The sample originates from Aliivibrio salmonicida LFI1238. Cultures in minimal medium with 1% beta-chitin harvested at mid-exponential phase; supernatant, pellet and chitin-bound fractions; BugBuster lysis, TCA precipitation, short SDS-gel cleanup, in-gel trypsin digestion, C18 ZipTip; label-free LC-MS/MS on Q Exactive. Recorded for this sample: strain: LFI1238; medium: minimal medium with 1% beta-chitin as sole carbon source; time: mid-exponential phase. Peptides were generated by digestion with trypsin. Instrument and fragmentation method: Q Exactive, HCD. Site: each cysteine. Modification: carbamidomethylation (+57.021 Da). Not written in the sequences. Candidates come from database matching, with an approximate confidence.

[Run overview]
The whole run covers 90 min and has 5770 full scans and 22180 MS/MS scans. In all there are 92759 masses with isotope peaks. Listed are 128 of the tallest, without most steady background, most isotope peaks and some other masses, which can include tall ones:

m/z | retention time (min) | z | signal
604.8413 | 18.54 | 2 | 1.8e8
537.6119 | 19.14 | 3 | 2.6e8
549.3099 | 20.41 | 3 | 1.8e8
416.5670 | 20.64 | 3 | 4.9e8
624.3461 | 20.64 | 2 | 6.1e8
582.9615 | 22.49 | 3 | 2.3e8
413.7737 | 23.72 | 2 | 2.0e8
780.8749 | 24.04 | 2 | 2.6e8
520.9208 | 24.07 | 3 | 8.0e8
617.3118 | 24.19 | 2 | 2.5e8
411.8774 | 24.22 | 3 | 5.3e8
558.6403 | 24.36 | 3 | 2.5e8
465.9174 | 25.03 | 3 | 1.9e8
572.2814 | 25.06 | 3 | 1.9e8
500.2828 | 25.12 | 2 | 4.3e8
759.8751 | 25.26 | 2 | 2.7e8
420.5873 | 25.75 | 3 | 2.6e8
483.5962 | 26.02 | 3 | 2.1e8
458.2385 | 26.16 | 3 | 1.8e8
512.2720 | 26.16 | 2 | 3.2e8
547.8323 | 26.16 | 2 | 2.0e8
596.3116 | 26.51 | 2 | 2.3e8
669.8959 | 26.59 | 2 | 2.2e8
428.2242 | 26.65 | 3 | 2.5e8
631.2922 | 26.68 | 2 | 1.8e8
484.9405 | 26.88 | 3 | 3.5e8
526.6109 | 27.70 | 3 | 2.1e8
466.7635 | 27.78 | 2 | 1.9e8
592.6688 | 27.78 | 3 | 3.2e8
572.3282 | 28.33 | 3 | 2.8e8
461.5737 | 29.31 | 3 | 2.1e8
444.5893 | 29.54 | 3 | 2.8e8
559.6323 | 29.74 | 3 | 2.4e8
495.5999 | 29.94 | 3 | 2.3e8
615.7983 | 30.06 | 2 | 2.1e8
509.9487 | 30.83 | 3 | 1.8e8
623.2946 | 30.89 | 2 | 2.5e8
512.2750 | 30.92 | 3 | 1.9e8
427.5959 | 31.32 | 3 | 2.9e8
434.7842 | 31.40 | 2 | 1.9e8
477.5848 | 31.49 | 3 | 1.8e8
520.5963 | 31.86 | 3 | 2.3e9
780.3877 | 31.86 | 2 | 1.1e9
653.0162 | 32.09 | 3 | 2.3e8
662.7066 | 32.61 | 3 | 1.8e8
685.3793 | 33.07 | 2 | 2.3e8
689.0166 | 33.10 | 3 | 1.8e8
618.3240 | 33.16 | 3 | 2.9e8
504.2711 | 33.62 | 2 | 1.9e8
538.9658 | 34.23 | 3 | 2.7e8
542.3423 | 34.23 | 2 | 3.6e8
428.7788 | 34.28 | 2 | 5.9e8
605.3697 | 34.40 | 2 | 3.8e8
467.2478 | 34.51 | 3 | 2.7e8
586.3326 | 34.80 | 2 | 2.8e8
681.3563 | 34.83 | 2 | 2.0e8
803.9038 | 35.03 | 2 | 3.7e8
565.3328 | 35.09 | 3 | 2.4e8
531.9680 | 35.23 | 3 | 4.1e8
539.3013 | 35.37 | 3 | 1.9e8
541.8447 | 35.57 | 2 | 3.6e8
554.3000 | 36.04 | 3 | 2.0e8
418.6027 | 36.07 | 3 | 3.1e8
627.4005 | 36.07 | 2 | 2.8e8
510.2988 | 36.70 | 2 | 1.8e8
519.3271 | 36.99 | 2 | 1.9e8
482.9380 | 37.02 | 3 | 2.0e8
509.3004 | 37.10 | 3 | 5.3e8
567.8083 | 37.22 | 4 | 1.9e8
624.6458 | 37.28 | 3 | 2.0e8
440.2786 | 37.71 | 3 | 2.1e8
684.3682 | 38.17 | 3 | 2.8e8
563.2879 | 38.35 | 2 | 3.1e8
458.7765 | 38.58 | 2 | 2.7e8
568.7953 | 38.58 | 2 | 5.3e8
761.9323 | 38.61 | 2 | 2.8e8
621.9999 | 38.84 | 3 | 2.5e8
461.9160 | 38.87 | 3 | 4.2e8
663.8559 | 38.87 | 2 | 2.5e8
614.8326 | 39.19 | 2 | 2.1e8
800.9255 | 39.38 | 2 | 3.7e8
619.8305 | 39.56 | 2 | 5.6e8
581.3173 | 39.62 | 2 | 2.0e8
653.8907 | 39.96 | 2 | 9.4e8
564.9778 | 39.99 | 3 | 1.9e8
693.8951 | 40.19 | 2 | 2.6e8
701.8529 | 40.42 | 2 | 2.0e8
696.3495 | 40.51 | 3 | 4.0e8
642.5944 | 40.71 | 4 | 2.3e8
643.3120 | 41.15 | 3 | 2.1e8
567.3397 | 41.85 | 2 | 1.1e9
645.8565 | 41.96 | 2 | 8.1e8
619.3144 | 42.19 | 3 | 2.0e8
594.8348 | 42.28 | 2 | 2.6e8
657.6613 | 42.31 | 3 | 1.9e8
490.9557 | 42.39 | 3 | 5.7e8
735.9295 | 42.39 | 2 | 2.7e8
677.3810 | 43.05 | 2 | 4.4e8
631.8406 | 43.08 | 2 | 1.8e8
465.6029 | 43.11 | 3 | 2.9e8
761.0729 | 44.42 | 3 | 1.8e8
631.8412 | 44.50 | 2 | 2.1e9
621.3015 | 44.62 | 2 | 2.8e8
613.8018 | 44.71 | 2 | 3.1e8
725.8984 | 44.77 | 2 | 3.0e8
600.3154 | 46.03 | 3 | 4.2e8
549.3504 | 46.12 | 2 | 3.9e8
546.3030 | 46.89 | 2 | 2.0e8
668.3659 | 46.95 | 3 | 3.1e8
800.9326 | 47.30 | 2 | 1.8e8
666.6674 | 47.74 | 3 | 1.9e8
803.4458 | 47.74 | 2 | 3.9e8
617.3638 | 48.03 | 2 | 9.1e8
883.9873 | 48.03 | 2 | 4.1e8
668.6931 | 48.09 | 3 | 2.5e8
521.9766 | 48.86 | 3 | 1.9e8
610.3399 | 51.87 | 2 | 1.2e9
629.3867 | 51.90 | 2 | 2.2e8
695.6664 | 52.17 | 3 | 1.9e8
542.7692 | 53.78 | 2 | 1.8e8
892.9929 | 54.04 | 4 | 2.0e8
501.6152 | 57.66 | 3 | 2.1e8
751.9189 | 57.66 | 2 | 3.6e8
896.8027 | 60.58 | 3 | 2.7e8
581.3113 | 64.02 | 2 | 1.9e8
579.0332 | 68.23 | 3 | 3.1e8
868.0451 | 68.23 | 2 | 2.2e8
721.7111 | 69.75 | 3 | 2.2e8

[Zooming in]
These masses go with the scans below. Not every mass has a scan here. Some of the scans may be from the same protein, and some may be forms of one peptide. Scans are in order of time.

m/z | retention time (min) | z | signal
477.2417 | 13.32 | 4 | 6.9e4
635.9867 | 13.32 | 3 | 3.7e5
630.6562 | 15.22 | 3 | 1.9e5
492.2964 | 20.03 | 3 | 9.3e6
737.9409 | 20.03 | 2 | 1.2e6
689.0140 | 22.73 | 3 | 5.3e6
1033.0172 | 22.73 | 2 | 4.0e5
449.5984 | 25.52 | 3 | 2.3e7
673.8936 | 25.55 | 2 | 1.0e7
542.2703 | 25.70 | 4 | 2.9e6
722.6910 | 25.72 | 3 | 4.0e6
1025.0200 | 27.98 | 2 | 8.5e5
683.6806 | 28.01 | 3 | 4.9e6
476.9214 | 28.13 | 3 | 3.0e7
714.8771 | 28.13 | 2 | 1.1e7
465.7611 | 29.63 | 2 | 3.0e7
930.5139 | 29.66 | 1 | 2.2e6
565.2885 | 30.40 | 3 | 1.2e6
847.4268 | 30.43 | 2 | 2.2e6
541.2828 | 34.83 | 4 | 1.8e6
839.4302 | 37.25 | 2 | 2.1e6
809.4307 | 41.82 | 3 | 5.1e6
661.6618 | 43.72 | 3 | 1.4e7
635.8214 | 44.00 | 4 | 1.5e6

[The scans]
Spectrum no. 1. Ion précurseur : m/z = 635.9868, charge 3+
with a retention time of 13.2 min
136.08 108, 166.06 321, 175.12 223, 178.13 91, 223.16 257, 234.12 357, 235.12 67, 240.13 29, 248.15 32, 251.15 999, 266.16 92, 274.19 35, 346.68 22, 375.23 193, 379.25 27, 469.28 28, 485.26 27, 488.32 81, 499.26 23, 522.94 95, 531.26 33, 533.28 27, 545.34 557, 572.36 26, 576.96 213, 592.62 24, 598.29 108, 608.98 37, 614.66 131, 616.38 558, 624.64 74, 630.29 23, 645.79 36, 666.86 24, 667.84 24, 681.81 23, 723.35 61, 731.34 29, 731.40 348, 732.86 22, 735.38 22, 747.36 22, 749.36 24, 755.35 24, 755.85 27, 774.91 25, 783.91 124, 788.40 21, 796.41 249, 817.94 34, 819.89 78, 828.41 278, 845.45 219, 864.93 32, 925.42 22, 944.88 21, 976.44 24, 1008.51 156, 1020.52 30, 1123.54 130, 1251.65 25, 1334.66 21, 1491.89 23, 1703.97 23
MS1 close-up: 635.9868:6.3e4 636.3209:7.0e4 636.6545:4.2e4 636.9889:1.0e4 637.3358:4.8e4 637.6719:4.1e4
Matched peaks: {"y1+": 175.12, "y2+": 274.19, "y3+": 375.23, "y4+": 488.32, "y5+": 545.34, "y6+": 616.38, "y7+": 731.40, "y8+": 845.45, "y9+": 1008.51, "y10+": 1123.54, "y14++": 828.41, "y15+++": 598.29, "b2+": 251.15, "b3+": 379.25, "b8++": 531.26, "b10++": 645.79, "y12-CH4SO+": 1334.66, "y13-H2O++": 755.35, "y13-NH3++": 755.85, "y14-CH4SO++": 796.41, "y14-NH3++": 819.89, "a2+": 223.16, "p-CH4SO+++": 614.66, "int HK": 266.16, "int KEM[+15.9949]K": 533.28, "immonium Y": 136.08}
Leading candidate: LHKEM[+15.9949]KDYNDAGITVR (confidence 0.99)
Source protein: Thiol:disulfide interchange protein (dsbC, B6EMW9)

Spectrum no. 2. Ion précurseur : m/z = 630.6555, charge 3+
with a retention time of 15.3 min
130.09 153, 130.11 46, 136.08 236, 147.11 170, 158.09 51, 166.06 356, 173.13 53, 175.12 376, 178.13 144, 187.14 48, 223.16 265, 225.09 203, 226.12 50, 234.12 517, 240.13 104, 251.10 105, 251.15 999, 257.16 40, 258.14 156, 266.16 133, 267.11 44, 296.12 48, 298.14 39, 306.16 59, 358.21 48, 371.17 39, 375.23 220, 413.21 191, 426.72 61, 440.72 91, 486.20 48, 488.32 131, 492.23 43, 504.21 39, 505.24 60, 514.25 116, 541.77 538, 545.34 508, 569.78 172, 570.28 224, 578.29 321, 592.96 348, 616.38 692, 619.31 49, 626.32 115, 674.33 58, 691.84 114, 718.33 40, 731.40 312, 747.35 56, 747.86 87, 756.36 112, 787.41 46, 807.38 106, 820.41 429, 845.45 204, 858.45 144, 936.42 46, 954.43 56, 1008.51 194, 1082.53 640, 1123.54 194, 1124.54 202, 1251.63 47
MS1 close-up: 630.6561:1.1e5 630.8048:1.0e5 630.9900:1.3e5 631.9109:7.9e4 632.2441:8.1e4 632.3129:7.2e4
Relative to scan 1, this peptide measures about 15.99 Da lighter. Recurring here: that scan's y3+, y4+, y5+, y6+, y7+, y8+, y9+ and y10+. Moved by the same mass, divided by the ion's charge: scan 1's y14++ to 820.41, y15+++ to 592.96.
Matched peaks: {"y1+": 175.12, "y3+": 375.23, "y4+": 488.32, "y5+": 545.34, "y6+": 616.38, "y7+": 731.40, "y8+": 845.45, "y9+": 1008.51, "y10+": 1123.54, "y11+": 1251.63, "y11++": 626.32, "y12++": 691.84, "y13++": 756.36, "y14++": 820.41, "y15+++": 592.96, "b2+": 251.15, "y1-NH3+": 158.09, "y2-NH3+": 257.16, "y3-NH3+": 358.21, "y13-H2O++": 747.35, "a2+": 223.16, "int KE-H2O": 240.13, "int KE": 258.14, "int HK": 266.16, "int EMKD": 504.21, "immonium Y": 136.08, "y13-H2O++ M+1": 747.86, "y10+ M+1": 1124.54}
Leading candidate: LHKEMKDYNDAGITVR (confidence 0.99)
Source protein: Thiol:disulfide interchange protein (dsbC, B6EMW9)

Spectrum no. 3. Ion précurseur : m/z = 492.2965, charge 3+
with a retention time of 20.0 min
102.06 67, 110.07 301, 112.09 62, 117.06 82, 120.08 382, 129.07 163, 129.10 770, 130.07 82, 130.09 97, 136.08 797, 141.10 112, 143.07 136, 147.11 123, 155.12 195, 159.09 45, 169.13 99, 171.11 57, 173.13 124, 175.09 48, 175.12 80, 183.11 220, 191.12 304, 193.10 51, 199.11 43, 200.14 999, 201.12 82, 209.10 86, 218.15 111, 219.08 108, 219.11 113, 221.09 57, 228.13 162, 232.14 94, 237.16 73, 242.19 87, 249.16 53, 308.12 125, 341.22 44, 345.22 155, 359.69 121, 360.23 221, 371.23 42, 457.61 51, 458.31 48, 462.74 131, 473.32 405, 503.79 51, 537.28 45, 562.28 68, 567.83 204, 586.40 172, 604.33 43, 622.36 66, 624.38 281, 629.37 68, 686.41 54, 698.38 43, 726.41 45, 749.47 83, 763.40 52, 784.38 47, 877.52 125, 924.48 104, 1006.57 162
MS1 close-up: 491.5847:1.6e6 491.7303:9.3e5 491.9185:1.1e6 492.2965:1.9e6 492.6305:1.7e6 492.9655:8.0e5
Matched peaks: {"y1+": 147.11, "y3+": 360.23, "y4+": 473.32, "y4++": 237.16, "y5+": 586.40, "y6+": 749.47, "y7+": 877.52, "y8+": 1006.57, "y8++": 503.79, "y9++": 567.83, "y10++": 624.38, "b2+": 228.13, "b3+": 341.22, "b6+": 726.41, "y1-H2O+": 129.10, "y1-NH3+": 130.09, "a2+": 200.14, "int LG": 171.11, "int IK": 242.19, "int IKE": 371.23, "immonium E": 102.06, "immonium R-NH3": 112.09, "immonium Y": 136.08}
Leading candidate: NIIKEQYLLGRK (confidence 0.99)
Source protein: Thiol:disulfide interchange protein (dsbC, B6EMW9)

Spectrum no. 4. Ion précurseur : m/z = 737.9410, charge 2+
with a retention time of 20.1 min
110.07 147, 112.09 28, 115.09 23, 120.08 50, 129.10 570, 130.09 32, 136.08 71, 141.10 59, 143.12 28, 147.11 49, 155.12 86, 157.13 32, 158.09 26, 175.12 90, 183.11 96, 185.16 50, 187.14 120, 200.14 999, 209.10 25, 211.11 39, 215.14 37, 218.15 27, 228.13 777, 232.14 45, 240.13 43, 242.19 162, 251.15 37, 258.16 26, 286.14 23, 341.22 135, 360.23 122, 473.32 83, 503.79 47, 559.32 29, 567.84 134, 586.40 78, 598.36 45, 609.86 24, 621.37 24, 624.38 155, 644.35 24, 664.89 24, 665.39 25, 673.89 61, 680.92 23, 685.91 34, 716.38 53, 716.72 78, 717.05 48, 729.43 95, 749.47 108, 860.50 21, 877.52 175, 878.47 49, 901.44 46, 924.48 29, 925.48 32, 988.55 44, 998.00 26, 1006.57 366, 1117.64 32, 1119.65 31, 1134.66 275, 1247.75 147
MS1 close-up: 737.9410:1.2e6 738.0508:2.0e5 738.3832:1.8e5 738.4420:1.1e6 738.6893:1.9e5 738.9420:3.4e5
Same neutral mass as scan 3, at another charge and at about the same time. Shared peaks include that scan's y4+, y5+, y6+, y7+, y8+, y8++, y9++ and y10++.
Matched peaks: {"y1+": 147.11, "y3+": 360.23, "y4+": 473.32, "y5+": 586.40, "y6+": 749.47, "y7+": 877.52, "y8+": 1006.57, "y8++": 503.79, "y9+": 1134.66, "y9++": 567.84, "y10+": 1247.75, "y10++": 624.38, "y11++": 680.92, "b2+": 228.13, "b3+": 341.22, "b5+": 598.36, "b11++": 664.89, "y1-H2O+": 129.10, "y1-NH3+": 130.09, "y7-NH3+": 860.50, "y8-H2O+": 988.55, "y9-NH3+": 1117.64, "y9-NH3++": 559.32, "b2-NH3+": 211.11, "a2+": 200.14, "p-NH3++": 729.43, "int IK": 242.19, "immonium R-NH3": 112.09, "immonium Y": 136.08, "b11++ M+1": 665.39}
Leading candidate: NIIKEQYLLGRK (confidence 0.99)
Source protein: Thiol:disulfide interchange protein (dsbC, B6EMW9)

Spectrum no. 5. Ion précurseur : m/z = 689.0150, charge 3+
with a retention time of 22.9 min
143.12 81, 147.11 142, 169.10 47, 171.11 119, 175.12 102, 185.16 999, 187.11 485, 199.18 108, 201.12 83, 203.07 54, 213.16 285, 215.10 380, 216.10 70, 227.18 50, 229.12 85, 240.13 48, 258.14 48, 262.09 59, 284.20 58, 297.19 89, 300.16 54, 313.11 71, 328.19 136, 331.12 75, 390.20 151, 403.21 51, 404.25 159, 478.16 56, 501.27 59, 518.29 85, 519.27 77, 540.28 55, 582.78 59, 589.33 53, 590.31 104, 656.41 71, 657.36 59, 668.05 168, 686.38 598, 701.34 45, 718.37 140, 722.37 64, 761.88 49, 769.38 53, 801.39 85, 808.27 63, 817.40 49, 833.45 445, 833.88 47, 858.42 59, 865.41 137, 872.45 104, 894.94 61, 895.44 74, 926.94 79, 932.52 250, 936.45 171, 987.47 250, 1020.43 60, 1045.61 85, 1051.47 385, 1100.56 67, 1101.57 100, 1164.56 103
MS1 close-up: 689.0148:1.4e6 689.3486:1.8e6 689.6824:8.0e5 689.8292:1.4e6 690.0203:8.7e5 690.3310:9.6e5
Matched peaks: {"y1+": 147.11, "y3+": 390.20, "y4+": 518.29, "y5+": 589.33, "y6+": 686.38, "y7+": 833.45, "y8+": 932.52, "y12++": 718.37, "y13++": 761.88, "y16++": 926.94, "b2+": 213.16, "b3+": 328.19, "b9+": 1020.43, "b16++": 895.44, "y2-H2O+": 258.14, "y4-NH3+": 501.27, "y14-NH3++": 817.40, "y16-CH4SO++": 894.94, "a2+": 185.16, "int PA": 169.10, "int VD-CO": 187.11, "int DS": 203.07, "int VD": 215.10, "int SQ": 216.10, "int NM[+15.9949]": 262.09, "int PAK": 297.19, "int DSQ-H2O": 313.11, "int DSQ": 331.12, "int SENM[+15.9949]": 478.16, "int PAKNE": 540.28}
Leading candidate: LVDSQSENM[+15.9949]IVFPAKNEK (confidence 0.99)
Source protein: Thiol:disulfide interchange protein (dsbC, B6EMW9)

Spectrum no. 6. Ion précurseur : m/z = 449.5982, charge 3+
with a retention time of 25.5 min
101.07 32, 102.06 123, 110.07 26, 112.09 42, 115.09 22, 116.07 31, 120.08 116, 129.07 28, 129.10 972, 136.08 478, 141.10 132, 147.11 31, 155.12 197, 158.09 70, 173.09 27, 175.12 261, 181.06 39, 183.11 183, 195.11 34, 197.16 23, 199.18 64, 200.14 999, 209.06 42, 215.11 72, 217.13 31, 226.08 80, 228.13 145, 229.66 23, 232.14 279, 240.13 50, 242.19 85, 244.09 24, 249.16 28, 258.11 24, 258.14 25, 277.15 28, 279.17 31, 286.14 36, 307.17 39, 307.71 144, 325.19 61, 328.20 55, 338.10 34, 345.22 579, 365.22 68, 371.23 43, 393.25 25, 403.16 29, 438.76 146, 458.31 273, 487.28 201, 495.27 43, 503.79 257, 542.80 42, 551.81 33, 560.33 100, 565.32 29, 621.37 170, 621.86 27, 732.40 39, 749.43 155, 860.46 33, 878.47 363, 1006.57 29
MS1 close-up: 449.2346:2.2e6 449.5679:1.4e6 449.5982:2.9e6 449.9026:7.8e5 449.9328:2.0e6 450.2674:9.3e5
Against scan 4, this peptide measures about 128.09 Da lighter. Recurring here: that scan's b2+. Moved by the same mass: that scan's y3+ to 232.14 (y2+ here), y4+ to 345.22 (y3+ here), y5+ to 458.31 (y4+ here), y6+ to 621.37 (y5+ here), y7+ to 749.43 (y6+ here).
Matched peaks: {"y1+": 175.12, "y2+": 232.14, "y3+": 345.22, "y4+": 458.31, "y4++": 229.66, "y5+": 621.37, "y6+": 749.43, "y7+": 878.47, "y8+": 1006.57, "y8++": 503.79, "y9++": 560.33, "b2+": 228.13, "y1-NH3+": 158.09, "y2-NH3+": 215.11, "y3-NH3+": 328.20, "y6-NH3+": 732.40, "y7-H2O+": 860.46, "y8-NH3++": 495.27, "a2+": 200.14, "int KE-H2O": 240.13, "int IK": 242.19, "int YL-CO": 249.16, "int EQ": 258.11, "int KE": 258.14, "int YL": 277.15, "int IKE": 371.23, "immonium Q": 101.07, "immonium E": 102.06, "immonium R-NH3": 112.09, "immonium Y": 136.08}
Leading candidate: NIIKEQYLLGR (confidence 0.99)
Source protein: Thiol:disulfide interchange protein (dsbC, B6EMW9)

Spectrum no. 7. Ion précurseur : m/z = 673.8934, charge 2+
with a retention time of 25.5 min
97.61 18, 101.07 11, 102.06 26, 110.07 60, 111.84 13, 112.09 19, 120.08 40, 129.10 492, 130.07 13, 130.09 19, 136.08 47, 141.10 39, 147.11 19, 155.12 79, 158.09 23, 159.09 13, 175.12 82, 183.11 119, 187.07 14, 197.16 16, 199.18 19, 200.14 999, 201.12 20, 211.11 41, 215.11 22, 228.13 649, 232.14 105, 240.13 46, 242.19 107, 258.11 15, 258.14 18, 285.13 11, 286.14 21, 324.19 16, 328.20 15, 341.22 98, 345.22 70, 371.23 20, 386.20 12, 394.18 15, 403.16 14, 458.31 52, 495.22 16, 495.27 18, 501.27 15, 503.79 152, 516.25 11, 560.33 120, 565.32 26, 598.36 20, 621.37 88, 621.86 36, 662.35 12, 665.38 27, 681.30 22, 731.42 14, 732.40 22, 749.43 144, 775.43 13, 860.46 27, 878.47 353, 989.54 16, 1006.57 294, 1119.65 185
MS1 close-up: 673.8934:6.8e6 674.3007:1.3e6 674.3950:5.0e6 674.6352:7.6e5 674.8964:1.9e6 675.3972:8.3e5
The same neutral mass as scan 6, in a different charge state and at about the same time. Shared peaks include that scan's y3+, y4+, y5+, y6+, y7+, y8+, y8++ and y9++.
Matched peaks: {"y1+": 175.12, "y2+": 232.14, "y3+": 345.22, "y4+": 458.31, "y5+": 621.37, "y6+": 749.43, "y7+": 878.47, "y8+": 1006.57, "y8++": 503.79, "y9+": 1119.65, "y9++": 560.33, "b2+": 228.13, "b3+": 341.22, "b5+": 598.36, "y1-NH3+": 158.09, "y2-NH3+": 215.11, "y3-NH3+": 328.20, "y6-NH3+": 732.40, "y7-H2O+": 860.46, "y8-NH3+": 989.54, "y8-NH3++": 495.27, "b2-NH3+": 211.11, "b3-NH3+": 324.19, "a2+": 200.14, "p-NH3++": 665.38, "int KE-H2O": 240.13, "int IK": 242.19, "int EQ": 258.11, "int KE": 258.14, "int IKE": 371.23, "int KEQ": 386.20, "immonium Q": 101.07, "immonium E": 102.06, "immonium R-NH3": 112.09, "immonium Y": 136.08}
Leading candidate: NIIKEQYLLGR (confidence 0.99)
Source protein: Thiol:disulfide interchange protein (dsbC, B6EMW9)

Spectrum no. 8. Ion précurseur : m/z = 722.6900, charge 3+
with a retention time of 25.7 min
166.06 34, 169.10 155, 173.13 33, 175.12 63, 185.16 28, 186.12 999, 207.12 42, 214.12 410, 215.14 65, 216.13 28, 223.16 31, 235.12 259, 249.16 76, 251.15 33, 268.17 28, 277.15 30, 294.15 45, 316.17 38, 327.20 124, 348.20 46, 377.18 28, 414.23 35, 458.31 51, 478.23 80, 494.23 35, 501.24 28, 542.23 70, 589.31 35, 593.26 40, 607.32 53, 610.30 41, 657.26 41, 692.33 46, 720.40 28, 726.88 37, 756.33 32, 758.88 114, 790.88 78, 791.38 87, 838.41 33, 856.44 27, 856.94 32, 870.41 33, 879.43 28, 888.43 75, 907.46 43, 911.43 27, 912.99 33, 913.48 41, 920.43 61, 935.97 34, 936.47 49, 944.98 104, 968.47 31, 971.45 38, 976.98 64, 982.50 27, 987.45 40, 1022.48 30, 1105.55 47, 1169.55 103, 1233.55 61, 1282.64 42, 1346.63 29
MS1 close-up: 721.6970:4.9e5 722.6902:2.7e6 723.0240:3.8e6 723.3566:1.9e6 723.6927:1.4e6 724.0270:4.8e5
Matched peaks: {"y2+": 294.15, "y4+": 542.23, "y5+": 657.26, "y6+": 756.33, "y8+": 971.45, "y10+": 1233.55, "y11+": 1346.63, "y13++": 790.88, "y16++": 920.43, "y17++": 976.98, "b2+": 214.12, "b3+": 327.20, "b12+": 1282.64, "y3-CH4SO+": 377.18, "y4-CH4SO+": 478.23, "y5-CH4SO+": 593.26, "y6-CH4SO+": 692.33, "y8-CH4SO+": 907.46, "y9-CH4SO+": 1022.48, "y10-CH4SO+": 1169.55, "y13-CH4SO++": 758.88, "y16-CH4SO++": 888.43, "y16-H2O++": 911.43, "y17-CH4SO++": 944.98, "b11-H2O++": 589.31, "a2+": 186.12, "int PH-CO": 207.12, "int LT": 215.14, "int SK": 216.13, "int HI-CO": 223.16, "int PH": 235.12, "int HI": 251.15, "int PHI": 348.20, "int PHIFD": 610.30, "y13++ M+1": 791.38}
Leading candidate: NVLTGTPHIFDSKVDTM[+15.9949]M[+15.9949]K (confidence 0.99)
Source protein: Membrane protein (VSAL_I0755, B6EH13)

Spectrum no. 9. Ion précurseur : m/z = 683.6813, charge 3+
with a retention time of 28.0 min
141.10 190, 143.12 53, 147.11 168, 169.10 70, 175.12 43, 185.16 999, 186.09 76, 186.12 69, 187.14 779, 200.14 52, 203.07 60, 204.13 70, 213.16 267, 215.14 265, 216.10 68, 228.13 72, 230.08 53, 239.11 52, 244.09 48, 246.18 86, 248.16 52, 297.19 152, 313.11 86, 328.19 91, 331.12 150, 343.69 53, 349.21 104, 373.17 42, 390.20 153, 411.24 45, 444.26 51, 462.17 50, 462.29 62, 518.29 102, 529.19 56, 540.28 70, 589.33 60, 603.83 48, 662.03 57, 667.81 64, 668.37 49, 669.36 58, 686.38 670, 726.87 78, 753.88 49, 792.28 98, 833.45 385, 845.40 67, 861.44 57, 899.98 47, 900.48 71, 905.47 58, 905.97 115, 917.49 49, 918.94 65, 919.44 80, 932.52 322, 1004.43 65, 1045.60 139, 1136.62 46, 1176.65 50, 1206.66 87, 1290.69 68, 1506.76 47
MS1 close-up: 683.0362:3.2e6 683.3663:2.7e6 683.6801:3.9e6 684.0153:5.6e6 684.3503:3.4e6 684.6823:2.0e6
Relative to scan 5, this peptide measures about 16.00 Da lighter. Recurring here: that scan's b3+, y1+, y3+, y4+, y5+, y6+, y7+ and y8+. Shifted by that mass, divided by the ion's charge: scan 5's b9+ to 1004.43, y13++ to 753.88, y16++ to 918.94.
Matched peaks: {"y1+": 147.11, "y3+": 390.20, "y4+": 518.29, "y5+": 589.33, "y6+": 686.38, "y6++": 343.69, "y7+": 833.45, "y8+": 932.52, "y9+": 1045.60, "y10+": 1176.65, "y11+": 1290.69, "y13+": 1506.76, "y13++": 753.88, "y15++": 861.44, "y16++": 918.94, "b2+": 213.16, "b3+": 328.19, "b9+": 1004.43, "y3-NH3+": 373.17, "y6-H2O+": 668.37, "y6-NH3+": 669.36, "a2+": 185.16, "int PA-CO": 141.10, "int PA": 169.10, "int AK": 200.14, "int DS": 203.07, "int SQ": 216.10, "int EN": 244.09, "int PAK": 297.19, "int DSQ-H2O": 313.11, "int DSQ": 331.12, "int PAKN": 411.24, "int FPAK": 444.26, "int SENM": 462.17, "int PAKNE": 540.28, "y16++ M+1": 919.44}
Leading candidate: LVDSQSENMIVFPAKNEK (confidence 0.99)
Source protein: Thiol:disulfide interchange protein (dsbC, B6EMW9)

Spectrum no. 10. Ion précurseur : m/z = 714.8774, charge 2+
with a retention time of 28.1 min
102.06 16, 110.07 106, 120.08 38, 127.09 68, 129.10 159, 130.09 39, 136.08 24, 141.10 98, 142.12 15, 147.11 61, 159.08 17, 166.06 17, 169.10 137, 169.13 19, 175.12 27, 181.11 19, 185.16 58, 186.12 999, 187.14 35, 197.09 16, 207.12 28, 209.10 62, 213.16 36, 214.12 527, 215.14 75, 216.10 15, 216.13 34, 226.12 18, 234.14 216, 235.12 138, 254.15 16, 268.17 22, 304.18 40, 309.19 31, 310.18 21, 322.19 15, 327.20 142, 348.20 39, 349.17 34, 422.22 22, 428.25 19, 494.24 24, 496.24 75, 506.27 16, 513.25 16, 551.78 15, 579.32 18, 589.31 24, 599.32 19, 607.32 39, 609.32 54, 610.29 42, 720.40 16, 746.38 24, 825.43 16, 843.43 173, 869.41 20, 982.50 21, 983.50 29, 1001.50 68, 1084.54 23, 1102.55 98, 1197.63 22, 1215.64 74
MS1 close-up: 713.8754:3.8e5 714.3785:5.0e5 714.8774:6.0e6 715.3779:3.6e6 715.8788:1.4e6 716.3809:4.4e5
Relative to scan 8, the neutral mass is about 737.31 Da lighter. The peaks in common include that scan's b2+ and b3+. Moved by the same mass, divided by the ion's charge: scan 8's y8+ to 234.14 (y2+ here), y10+ to 496.24 (y4+ here), y11+ to 609.32 (y5+ here), y13++ to 422.22 (y7++ here), y16++ to 551.78 (y10++ here).
Matched peaks: {"y1+": 147.11, "y2+": 234.14, "y3+": 349.17, "y4+": 496.24, "y5+": 609.32, "y6+": 746.38, "y7+": 843.43, "y7++": 422.22, "y9+": 1001.50, "y10+": 1102.55, "y10++": 551.78, "y11+": 1215.64, "b2+": 214.12, "b3+": 327.20, "b4+": 428.25, "y1-H2O+": 129.10, "y1-NH3+": 130.09, "y2-H2O+": 216.13, "y7-H2O+": 825.43, "y9-H2O+": 983.50, "y10-H2O+": 1084.54, "y11-H2O+": 1197.63, "y11-H2O++": 599.32, "b2-NH3+": 197.09, "b3-H2O+": 309.19, "b3-NH3+": 310.18, "b11-H2O++": 589.31, "a2+": 186.12, "int TG": 159.08, "int VL-CO": 185.16, "int LT-CO": 187.14, "int PH-CO": 207.12, "int VL": 213.16, "int LT": 215.14, "int PH": 235.12, "int PHI": 348.20, "int HIFD": 513.25, "immonium H": 110.07, "immonium F": 120.08}
Leading candidate: NVLTGTPHIFDSK (confidence 0.99)
Source protein: Membrane protein (VSAL_I0755, B6EH13)

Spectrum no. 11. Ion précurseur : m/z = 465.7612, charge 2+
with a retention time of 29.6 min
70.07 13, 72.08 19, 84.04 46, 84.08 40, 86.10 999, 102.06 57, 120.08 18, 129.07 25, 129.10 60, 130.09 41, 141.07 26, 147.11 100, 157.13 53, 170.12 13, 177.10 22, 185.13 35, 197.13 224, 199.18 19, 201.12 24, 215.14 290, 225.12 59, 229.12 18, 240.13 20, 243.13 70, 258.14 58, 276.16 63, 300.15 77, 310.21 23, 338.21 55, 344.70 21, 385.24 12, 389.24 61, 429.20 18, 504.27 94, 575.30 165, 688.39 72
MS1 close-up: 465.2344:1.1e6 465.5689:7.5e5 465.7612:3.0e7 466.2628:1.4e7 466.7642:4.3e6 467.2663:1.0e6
Matched peaks: {"y1+": 147.11, "y2+": 276.16, "y3+": 389.24, "y4+": 504.27, "y5+": 575.30, "y6+": 688.39, "y6++": 344.70, "b2+": 243.13, "y1-H2O+": 129.10, "y1-NH3+": 130.09, "y2-H2O+": 258.14, "b2-H2O+": 225.12, "b3-H2O+": 338.21, "a1+": 102.06, "a2+": 215.14, "int LA-CO": 157.13, "int LA": 185.13, "int DL-CO": 201.12, "int DL": 229.12, "int LAD": 300.15, "int ADLE": 429.20, "immonium E-H2O": 84.04, "immonium K-NH3": 84.08, "immonium L/I": 86.10}
Leading candidate: ELLADLEK (confidence 0.99)
Source protein: Thiol:disulfide interchange protein (dsbC, B6EMW9)

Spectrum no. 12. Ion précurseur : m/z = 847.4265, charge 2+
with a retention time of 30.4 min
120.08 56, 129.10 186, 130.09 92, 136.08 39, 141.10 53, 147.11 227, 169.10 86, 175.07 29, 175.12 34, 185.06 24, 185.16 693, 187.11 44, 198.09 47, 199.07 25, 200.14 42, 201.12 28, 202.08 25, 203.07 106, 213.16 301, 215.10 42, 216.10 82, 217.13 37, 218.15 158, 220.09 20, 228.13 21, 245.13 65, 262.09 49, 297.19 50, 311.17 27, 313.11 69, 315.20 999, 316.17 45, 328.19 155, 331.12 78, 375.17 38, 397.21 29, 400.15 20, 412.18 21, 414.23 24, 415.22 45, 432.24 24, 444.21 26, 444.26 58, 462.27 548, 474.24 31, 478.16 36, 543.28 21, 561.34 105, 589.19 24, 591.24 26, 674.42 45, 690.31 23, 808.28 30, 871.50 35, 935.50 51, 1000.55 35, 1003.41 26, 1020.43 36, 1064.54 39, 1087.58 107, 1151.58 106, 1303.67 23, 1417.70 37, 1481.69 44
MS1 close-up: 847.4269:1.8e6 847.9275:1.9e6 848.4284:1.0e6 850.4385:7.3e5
Relative to scan 5, this peptide measures about 371.18 Da lighter. Shared peaks include scan 5's b2+, b3+, b9+ and y1+. Shifted by that mass: scan 5's y5+ to 218.15 (y2+ here), y6+ to 315.20 (y3+ here), y7+ to 462.27 (y4+ here), y8+ to 561.34 (y5+ here).
Matched peaks: {"y1+": 147.11, "y2+": 218.15, "y3+": 315.20, "y4+": 462.27, "y5+": 561.34, "y6+": 674.42, "y8+": 935.50, "y9+": 1064.54, "y10+": 1151.58, "y13+": 1481.69, "b2+": 213.16, "b3+": 328.19, "b4+": 415.22, "b5+": 543.28, "b9+": 1020.43, "y1-H2O+": 129.10, "y1-NH3+": 130.09, "y2-H2O+": 200.14, "y2-NH3+": 201.12, "y3-H2O+": 297.19, "y4-H2O+": 444.26, "y8-CH4SO+": 871.50, "y9-CH4SO+": 1000.55, "y10-CH4SO+": 1087.58, "y13-CH4SO+": 1417.70, "b4-H2O+": 397.21, "b9-NH3+": 1003.41, "a2+": 185.16, "int PA-CO": 141.10, "int PA": 169.10, "int DS-CO": 175.07, "int DS-H2O": 185.06, "int VD-CO": 187.11, "int SQ-H2O": 198.09, "int DS": 203.07, "int VD": 215.10, "int SQ": 216.10, "int FP-CO": 217.13, "int FP": 245.13, "int NM[+15.9949]": 262.09, "int DSQ-H2O": 313.11, "int FPA": 316.17, "int DSQ": 331.12, "int NM[+15.9949]I": 375.17, "int NM[+15.9949]IV": 474.24, "int SENM[+15.9949]": 478.16, "immonium F": 120.08}
Leading candidate: LVDSQSENM[+15.9949]IVFPAK (confidence 0.99)
Source protein: Thiol:disulfide interchange protein (dsbC, B6EMW9)

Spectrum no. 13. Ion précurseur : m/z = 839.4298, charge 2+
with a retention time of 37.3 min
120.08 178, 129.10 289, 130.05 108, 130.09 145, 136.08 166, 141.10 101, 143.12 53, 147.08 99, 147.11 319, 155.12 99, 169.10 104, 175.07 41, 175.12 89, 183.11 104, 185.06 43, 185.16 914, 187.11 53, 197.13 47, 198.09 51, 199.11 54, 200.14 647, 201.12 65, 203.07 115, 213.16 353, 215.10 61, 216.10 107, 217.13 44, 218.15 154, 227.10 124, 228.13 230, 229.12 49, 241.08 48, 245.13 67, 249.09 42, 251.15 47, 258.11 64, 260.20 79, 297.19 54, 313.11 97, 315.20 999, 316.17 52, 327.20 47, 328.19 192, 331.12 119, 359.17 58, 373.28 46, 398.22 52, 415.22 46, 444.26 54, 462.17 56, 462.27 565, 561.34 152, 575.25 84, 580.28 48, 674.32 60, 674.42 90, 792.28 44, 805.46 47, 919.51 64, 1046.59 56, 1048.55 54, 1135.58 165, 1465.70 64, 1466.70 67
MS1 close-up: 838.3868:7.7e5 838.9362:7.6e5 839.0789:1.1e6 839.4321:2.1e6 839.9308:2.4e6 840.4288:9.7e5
Against scan 12, this peptide measures about 15.99 Da lighter. The peaks in common include scan 12's b3+, b4+, y1+, y2+, y3+, y4+, y5+ and y6+. Moved by the same mass: scan 12's y8+ to 919.51, y9+ to 1048.55, y10+ to 1135.58, y13+ to 1465.70.
Matched peaks: {"y1+": 147.11, "y2+": 218.15, "y3+": 315.20, "y4+": 462.27, "y5+": 561.34, "y6+": 674.42, "y7+": 805.46, "y8+": 919.51, "y9+": 1048.55, "y10+": 1135.58, "y13+": 1465.70, "b2+": 213.16, "b3+": 328.19, "b4+": 415.22, "y1-H2O+": 129.10, "y1-NH3+": 130.09, "y2-H2O+": 200.14, "y2-NH3+": 201.12, "y3-H2O+": 297.19, "y4-H2O+": 444.26, "a2+": 185.16, "int PA-CO": 141.10, "int PA": 169.10, "int DS-CO": 175.07, "int DS-H2O": 185.06, "int VD-CO": 187.11, "int SQ-H2O": 198.09, "int DS": 203.07, "int VD": 215.10, "int SQ": 216.10, "int FP-CO": 217.13, "int FP": 245.13, "int DSQ-H2O": 313.11, "int FPA": 316.17, "int DSQ": 331.12, "int NMI": 359.17, "int SENM": 462.17, "immonium F": 120.08, "y13+ M+1": 1466.70}
Leading candidate: LVDSQSENMIVFPAK (confidence 0.99)
Source protein: Thiol:disulfide interchange protein (dsbC, B6EMW9)

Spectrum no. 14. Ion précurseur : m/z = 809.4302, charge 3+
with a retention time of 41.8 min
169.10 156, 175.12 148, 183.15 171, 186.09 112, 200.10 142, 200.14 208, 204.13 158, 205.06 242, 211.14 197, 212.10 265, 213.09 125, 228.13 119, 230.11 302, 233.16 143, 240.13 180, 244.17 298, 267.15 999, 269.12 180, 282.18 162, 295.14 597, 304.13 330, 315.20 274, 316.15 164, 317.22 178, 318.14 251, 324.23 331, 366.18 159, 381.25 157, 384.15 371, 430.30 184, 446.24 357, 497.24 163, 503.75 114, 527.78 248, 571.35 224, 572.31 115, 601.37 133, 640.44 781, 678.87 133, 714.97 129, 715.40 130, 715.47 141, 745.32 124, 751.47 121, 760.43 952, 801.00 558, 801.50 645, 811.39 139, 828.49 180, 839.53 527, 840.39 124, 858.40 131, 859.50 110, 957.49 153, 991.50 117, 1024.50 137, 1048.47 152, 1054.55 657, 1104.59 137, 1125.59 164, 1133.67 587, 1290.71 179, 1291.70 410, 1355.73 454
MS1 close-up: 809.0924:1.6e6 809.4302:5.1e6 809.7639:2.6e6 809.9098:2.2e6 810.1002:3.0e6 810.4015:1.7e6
Matched peaks: {"y3+": 315.20, "y7+": 760.43, "y8+": 859.50, "y13+": 1355.73, "b2+": 205.06, "b3+": 304.13, "b8+": 745.32, "b9+": 858.40, "y2-H2O+": 200.14, "b3-CH4SO+": 240.13, "b9-H2O+": 840.39}
Leading candidate: M[+15.9949]GVN[+0.9840]GTPAIVLPNGDLVPGYKPAK with an M+1 precursor (confidence 0.80) or other (confidence 0.20)
Source protein: Thiol:disulfide interchange protein (dsbC, B6EMW9), if the peptide is right

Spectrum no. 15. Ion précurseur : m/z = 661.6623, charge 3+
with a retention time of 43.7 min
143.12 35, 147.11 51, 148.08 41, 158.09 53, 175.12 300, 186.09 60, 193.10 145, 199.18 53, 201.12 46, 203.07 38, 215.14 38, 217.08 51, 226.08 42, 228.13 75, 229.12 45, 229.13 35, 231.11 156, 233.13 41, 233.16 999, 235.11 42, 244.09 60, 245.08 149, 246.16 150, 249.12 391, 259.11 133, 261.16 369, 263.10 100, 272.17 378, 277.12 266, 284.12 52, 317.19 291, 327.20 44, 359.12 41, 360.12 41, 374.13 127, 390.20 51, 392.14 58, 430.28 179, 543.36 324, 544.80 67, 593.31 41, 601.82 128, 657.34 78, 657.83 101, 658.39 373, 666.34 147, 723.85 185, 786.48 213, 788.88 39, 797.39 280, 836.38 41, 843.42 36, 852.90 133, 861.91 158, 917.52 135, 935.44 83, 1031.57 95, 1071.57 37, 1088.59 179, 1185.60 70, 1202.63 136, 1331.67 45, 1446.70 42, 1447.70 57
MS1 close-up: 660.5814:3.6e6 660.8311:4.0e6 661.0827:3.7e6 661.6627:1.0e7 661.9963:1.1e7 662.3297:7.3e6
Matched peaks: {"y1+": 175.12, "y2+": 246.16, "y3+": 317.19, "y4+": 430.28, "y5+": 543.36, "y6+": 658.39, "y7+": 786.48, "y8+": 917.52, "y9+": 1031.57, "y10+": 1088.59, "y10++": 544.80, "y11+": 1202.63, "y11++": 601.82, "y12+": 1331.67, "y12++": 666.34, "y13+": 1446.70, "y13++": 723.85, "y14++": 797.39, "y15++": 861.91, "y16++": 935.44, "b2+": 261.16, "b3+": 390.20, "y1-NH3+": 158.09, "y2-NH3+": 229.13, "y10-NH3+": 1071.57, "y11-NH3+": 1185.60, "y11-NH3++": 593.31, "y12-H2O++": 657.34, "y12-NH3++": 657.83, "y14-NH3++": 788.88, "y15-H2O++": 852.90, "a2+": 233.16, "int DL-CO": 201.12, "int DE-CO": 217.08, "int EN-H2O": 226.08, "int DL": 229.12, "int FD-CO": 235.11, "int EN": 244.09, "int DE": 245.08, "int FE-CO": 249.12, "int FE-H2O": 259.11, "int FD": 263.10, "int FE": 277.12, "int DEN": 359.12, "int EFD-H2O": 374.13, "int EFD": 392.14, "y13+ M+1": 1447.70}
Leading candidate: IFEFDENGNMKDLLAAR (confidence 0.99)
Source protein: Thiol:disulfide interchange protein (dsbC, B6EMW9)

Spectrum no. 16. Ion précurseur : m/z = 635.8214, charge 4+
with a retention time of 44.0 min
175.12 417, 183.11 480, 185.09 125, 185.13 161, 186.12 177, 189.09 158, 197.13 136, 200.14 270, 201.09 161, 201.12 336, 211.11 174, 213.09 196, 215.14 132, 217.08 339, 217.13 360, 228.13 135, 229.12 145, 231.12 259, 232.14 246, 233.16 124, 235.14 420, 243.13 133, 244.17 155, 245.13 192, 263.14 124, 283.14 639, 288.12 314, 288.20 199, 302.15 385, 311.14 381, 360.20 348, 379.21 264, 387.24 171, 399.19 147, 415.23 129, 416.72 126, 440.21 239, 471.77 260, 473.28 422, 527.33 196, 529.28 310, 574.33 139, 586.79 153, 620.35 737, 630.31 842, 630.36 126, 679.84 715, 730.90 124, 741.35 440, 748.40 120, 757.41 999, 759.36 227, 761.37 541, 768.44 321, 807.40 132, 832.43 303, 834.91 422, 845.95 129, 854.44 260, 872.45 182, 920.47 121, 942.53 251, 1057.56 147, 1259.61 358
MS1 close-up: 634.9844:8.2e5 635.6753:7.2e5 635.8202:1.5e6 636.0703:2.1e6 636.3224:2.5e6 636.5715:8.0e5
Matched peaks: {"y1+": 175.12, "y2+": 232.14, "y3+": 360.20, "y4+": 473.28, "y5+": 620.35, "y6+": 757.41, "y6++": 379.21, "y8+": 942.53, "y8++": 471.77, "y9+": 1057.56, "y9++": 529.28, "y10++": 586.79, "y11+": 1259.61, "y11++": 630.31, "y12++": 679.84, "y13++": 761.37, "y14++": 834.91, "b2+": 228.13, "b7+": 759.36, "b8+": 872.45, "b2-NH3+": 211.11, "b4-H2O+": 440.21, "b7-H2O+": 741.35, "b8-H2O+": 854.44, "a2+": 200.14, "int GK": 186.12, "int VE-CO": 201.12, "int PF-CO": 217.13, "int VE": 229.12, "int YV-CO": 235.14, "int PF": 245.13, "int YV": 263.14, "int FY-CO": 283.14, "int PFG": 302.15, "int FY": 311.14, "int PFGI": 415.23}
Leading candidate: QVETPFGIFYVSDDGKHFIQGR (confidence 0.99)
Source protein: Thiol:disulfide interchange protein (dsbC, B6EMW9)

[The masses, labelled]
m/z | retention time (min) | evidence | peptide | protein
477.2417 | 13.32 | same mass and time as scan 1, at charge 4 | LHKEM[+15.9949]KDYNDAGITVR | dsbC
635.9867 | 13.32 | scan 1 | LHKEM[+15.9949]KDYNDAGITVR | dsbC
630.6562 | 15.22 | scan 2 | LHKEMKDYNDAGITVR | dsbC
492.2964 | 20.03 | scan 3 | NIIKEQYLLGRK | dsbC
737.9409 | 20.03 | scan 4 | NIIKEQYLLGRK | dsbC
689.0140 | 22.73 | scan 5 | LVDSQSENM[+15.9949]IVFPAKNEK | dsbC
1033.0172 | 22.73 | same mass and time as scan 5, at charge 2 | LVDSQSENM[+15.9949]IVFPAKNEK | dsbC
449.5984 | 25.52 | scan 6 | NIIKEQYLLGR | dsbC
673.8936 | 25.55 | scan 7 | NIIKEQYLLGR | dsbC
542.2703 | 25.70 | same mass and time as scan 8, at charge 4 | NVLTGTPHIFDSKVDTM[+15.9949]M[+15.9949]K | Membrane protein (B6EH13)
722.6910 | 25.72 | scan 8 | NVLTGTPHIFDSKVDTM[+15.9949]M[+15.9949]K | Membrane protein (B6EH13)
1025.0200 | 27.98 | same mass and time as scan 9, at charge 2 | LVDSQSENMIVFPAKNEK | dsbC
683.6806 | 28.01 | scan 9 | LVDSQSENMIVFPAKNEK | dsbC
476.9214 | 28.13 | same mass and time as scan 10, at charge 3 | NVLTGTPHIFDSK | Membrane protein (B6EH13)
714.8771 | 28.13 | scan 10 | NVLTGTPHIFDSK | Membrane protein (B6EH13)
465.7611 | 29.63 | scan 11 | ELLADLEK | dsbC
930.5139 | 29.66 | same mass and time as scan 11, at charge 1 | ELLADLEK | dsbC
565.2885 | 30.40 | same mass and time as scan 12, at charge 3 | LVDSQSENM[+15.9949]IVFPAK | dsbC
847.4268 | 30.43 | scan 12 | LVDSQSENM[+15.9949]IVFPAK | dsbC
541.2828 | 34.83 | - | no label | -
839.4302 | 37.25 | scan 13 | LVDSQSENMIVFPAK | dsbC
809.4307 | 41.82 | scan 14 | M[+15.9949]GVN[+0.9840]GTPAIVLPNGDLVPGYKPAK with an M+1 precursor (uncertain) | dsbC, if the peptide is right
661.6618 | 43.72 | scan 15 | IFEFDENGNMKDLLAAR | dsbC
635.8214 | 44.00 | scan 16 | QVETPFGIFYVSDDGKHFIQGR | dsbC

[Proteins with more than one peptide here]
- Scans 1, 2, 3, 4, 5, 6, 7, 9, 11, 12, 13, 15 and 16: 8 peptides of Thiol:disulfide interchange protein (dsbC, B6EMW9). These scans cover residues 73-111, 115-132, 149-164, 215-226 and 251-258 of its 258 residues. Scan 14 may belong here too.
- Scans 8 and 10: 2 peptides of Membrane protein (VSAL_I0755, B6EH13). These scans cover residues 77-95 of its 178 residues.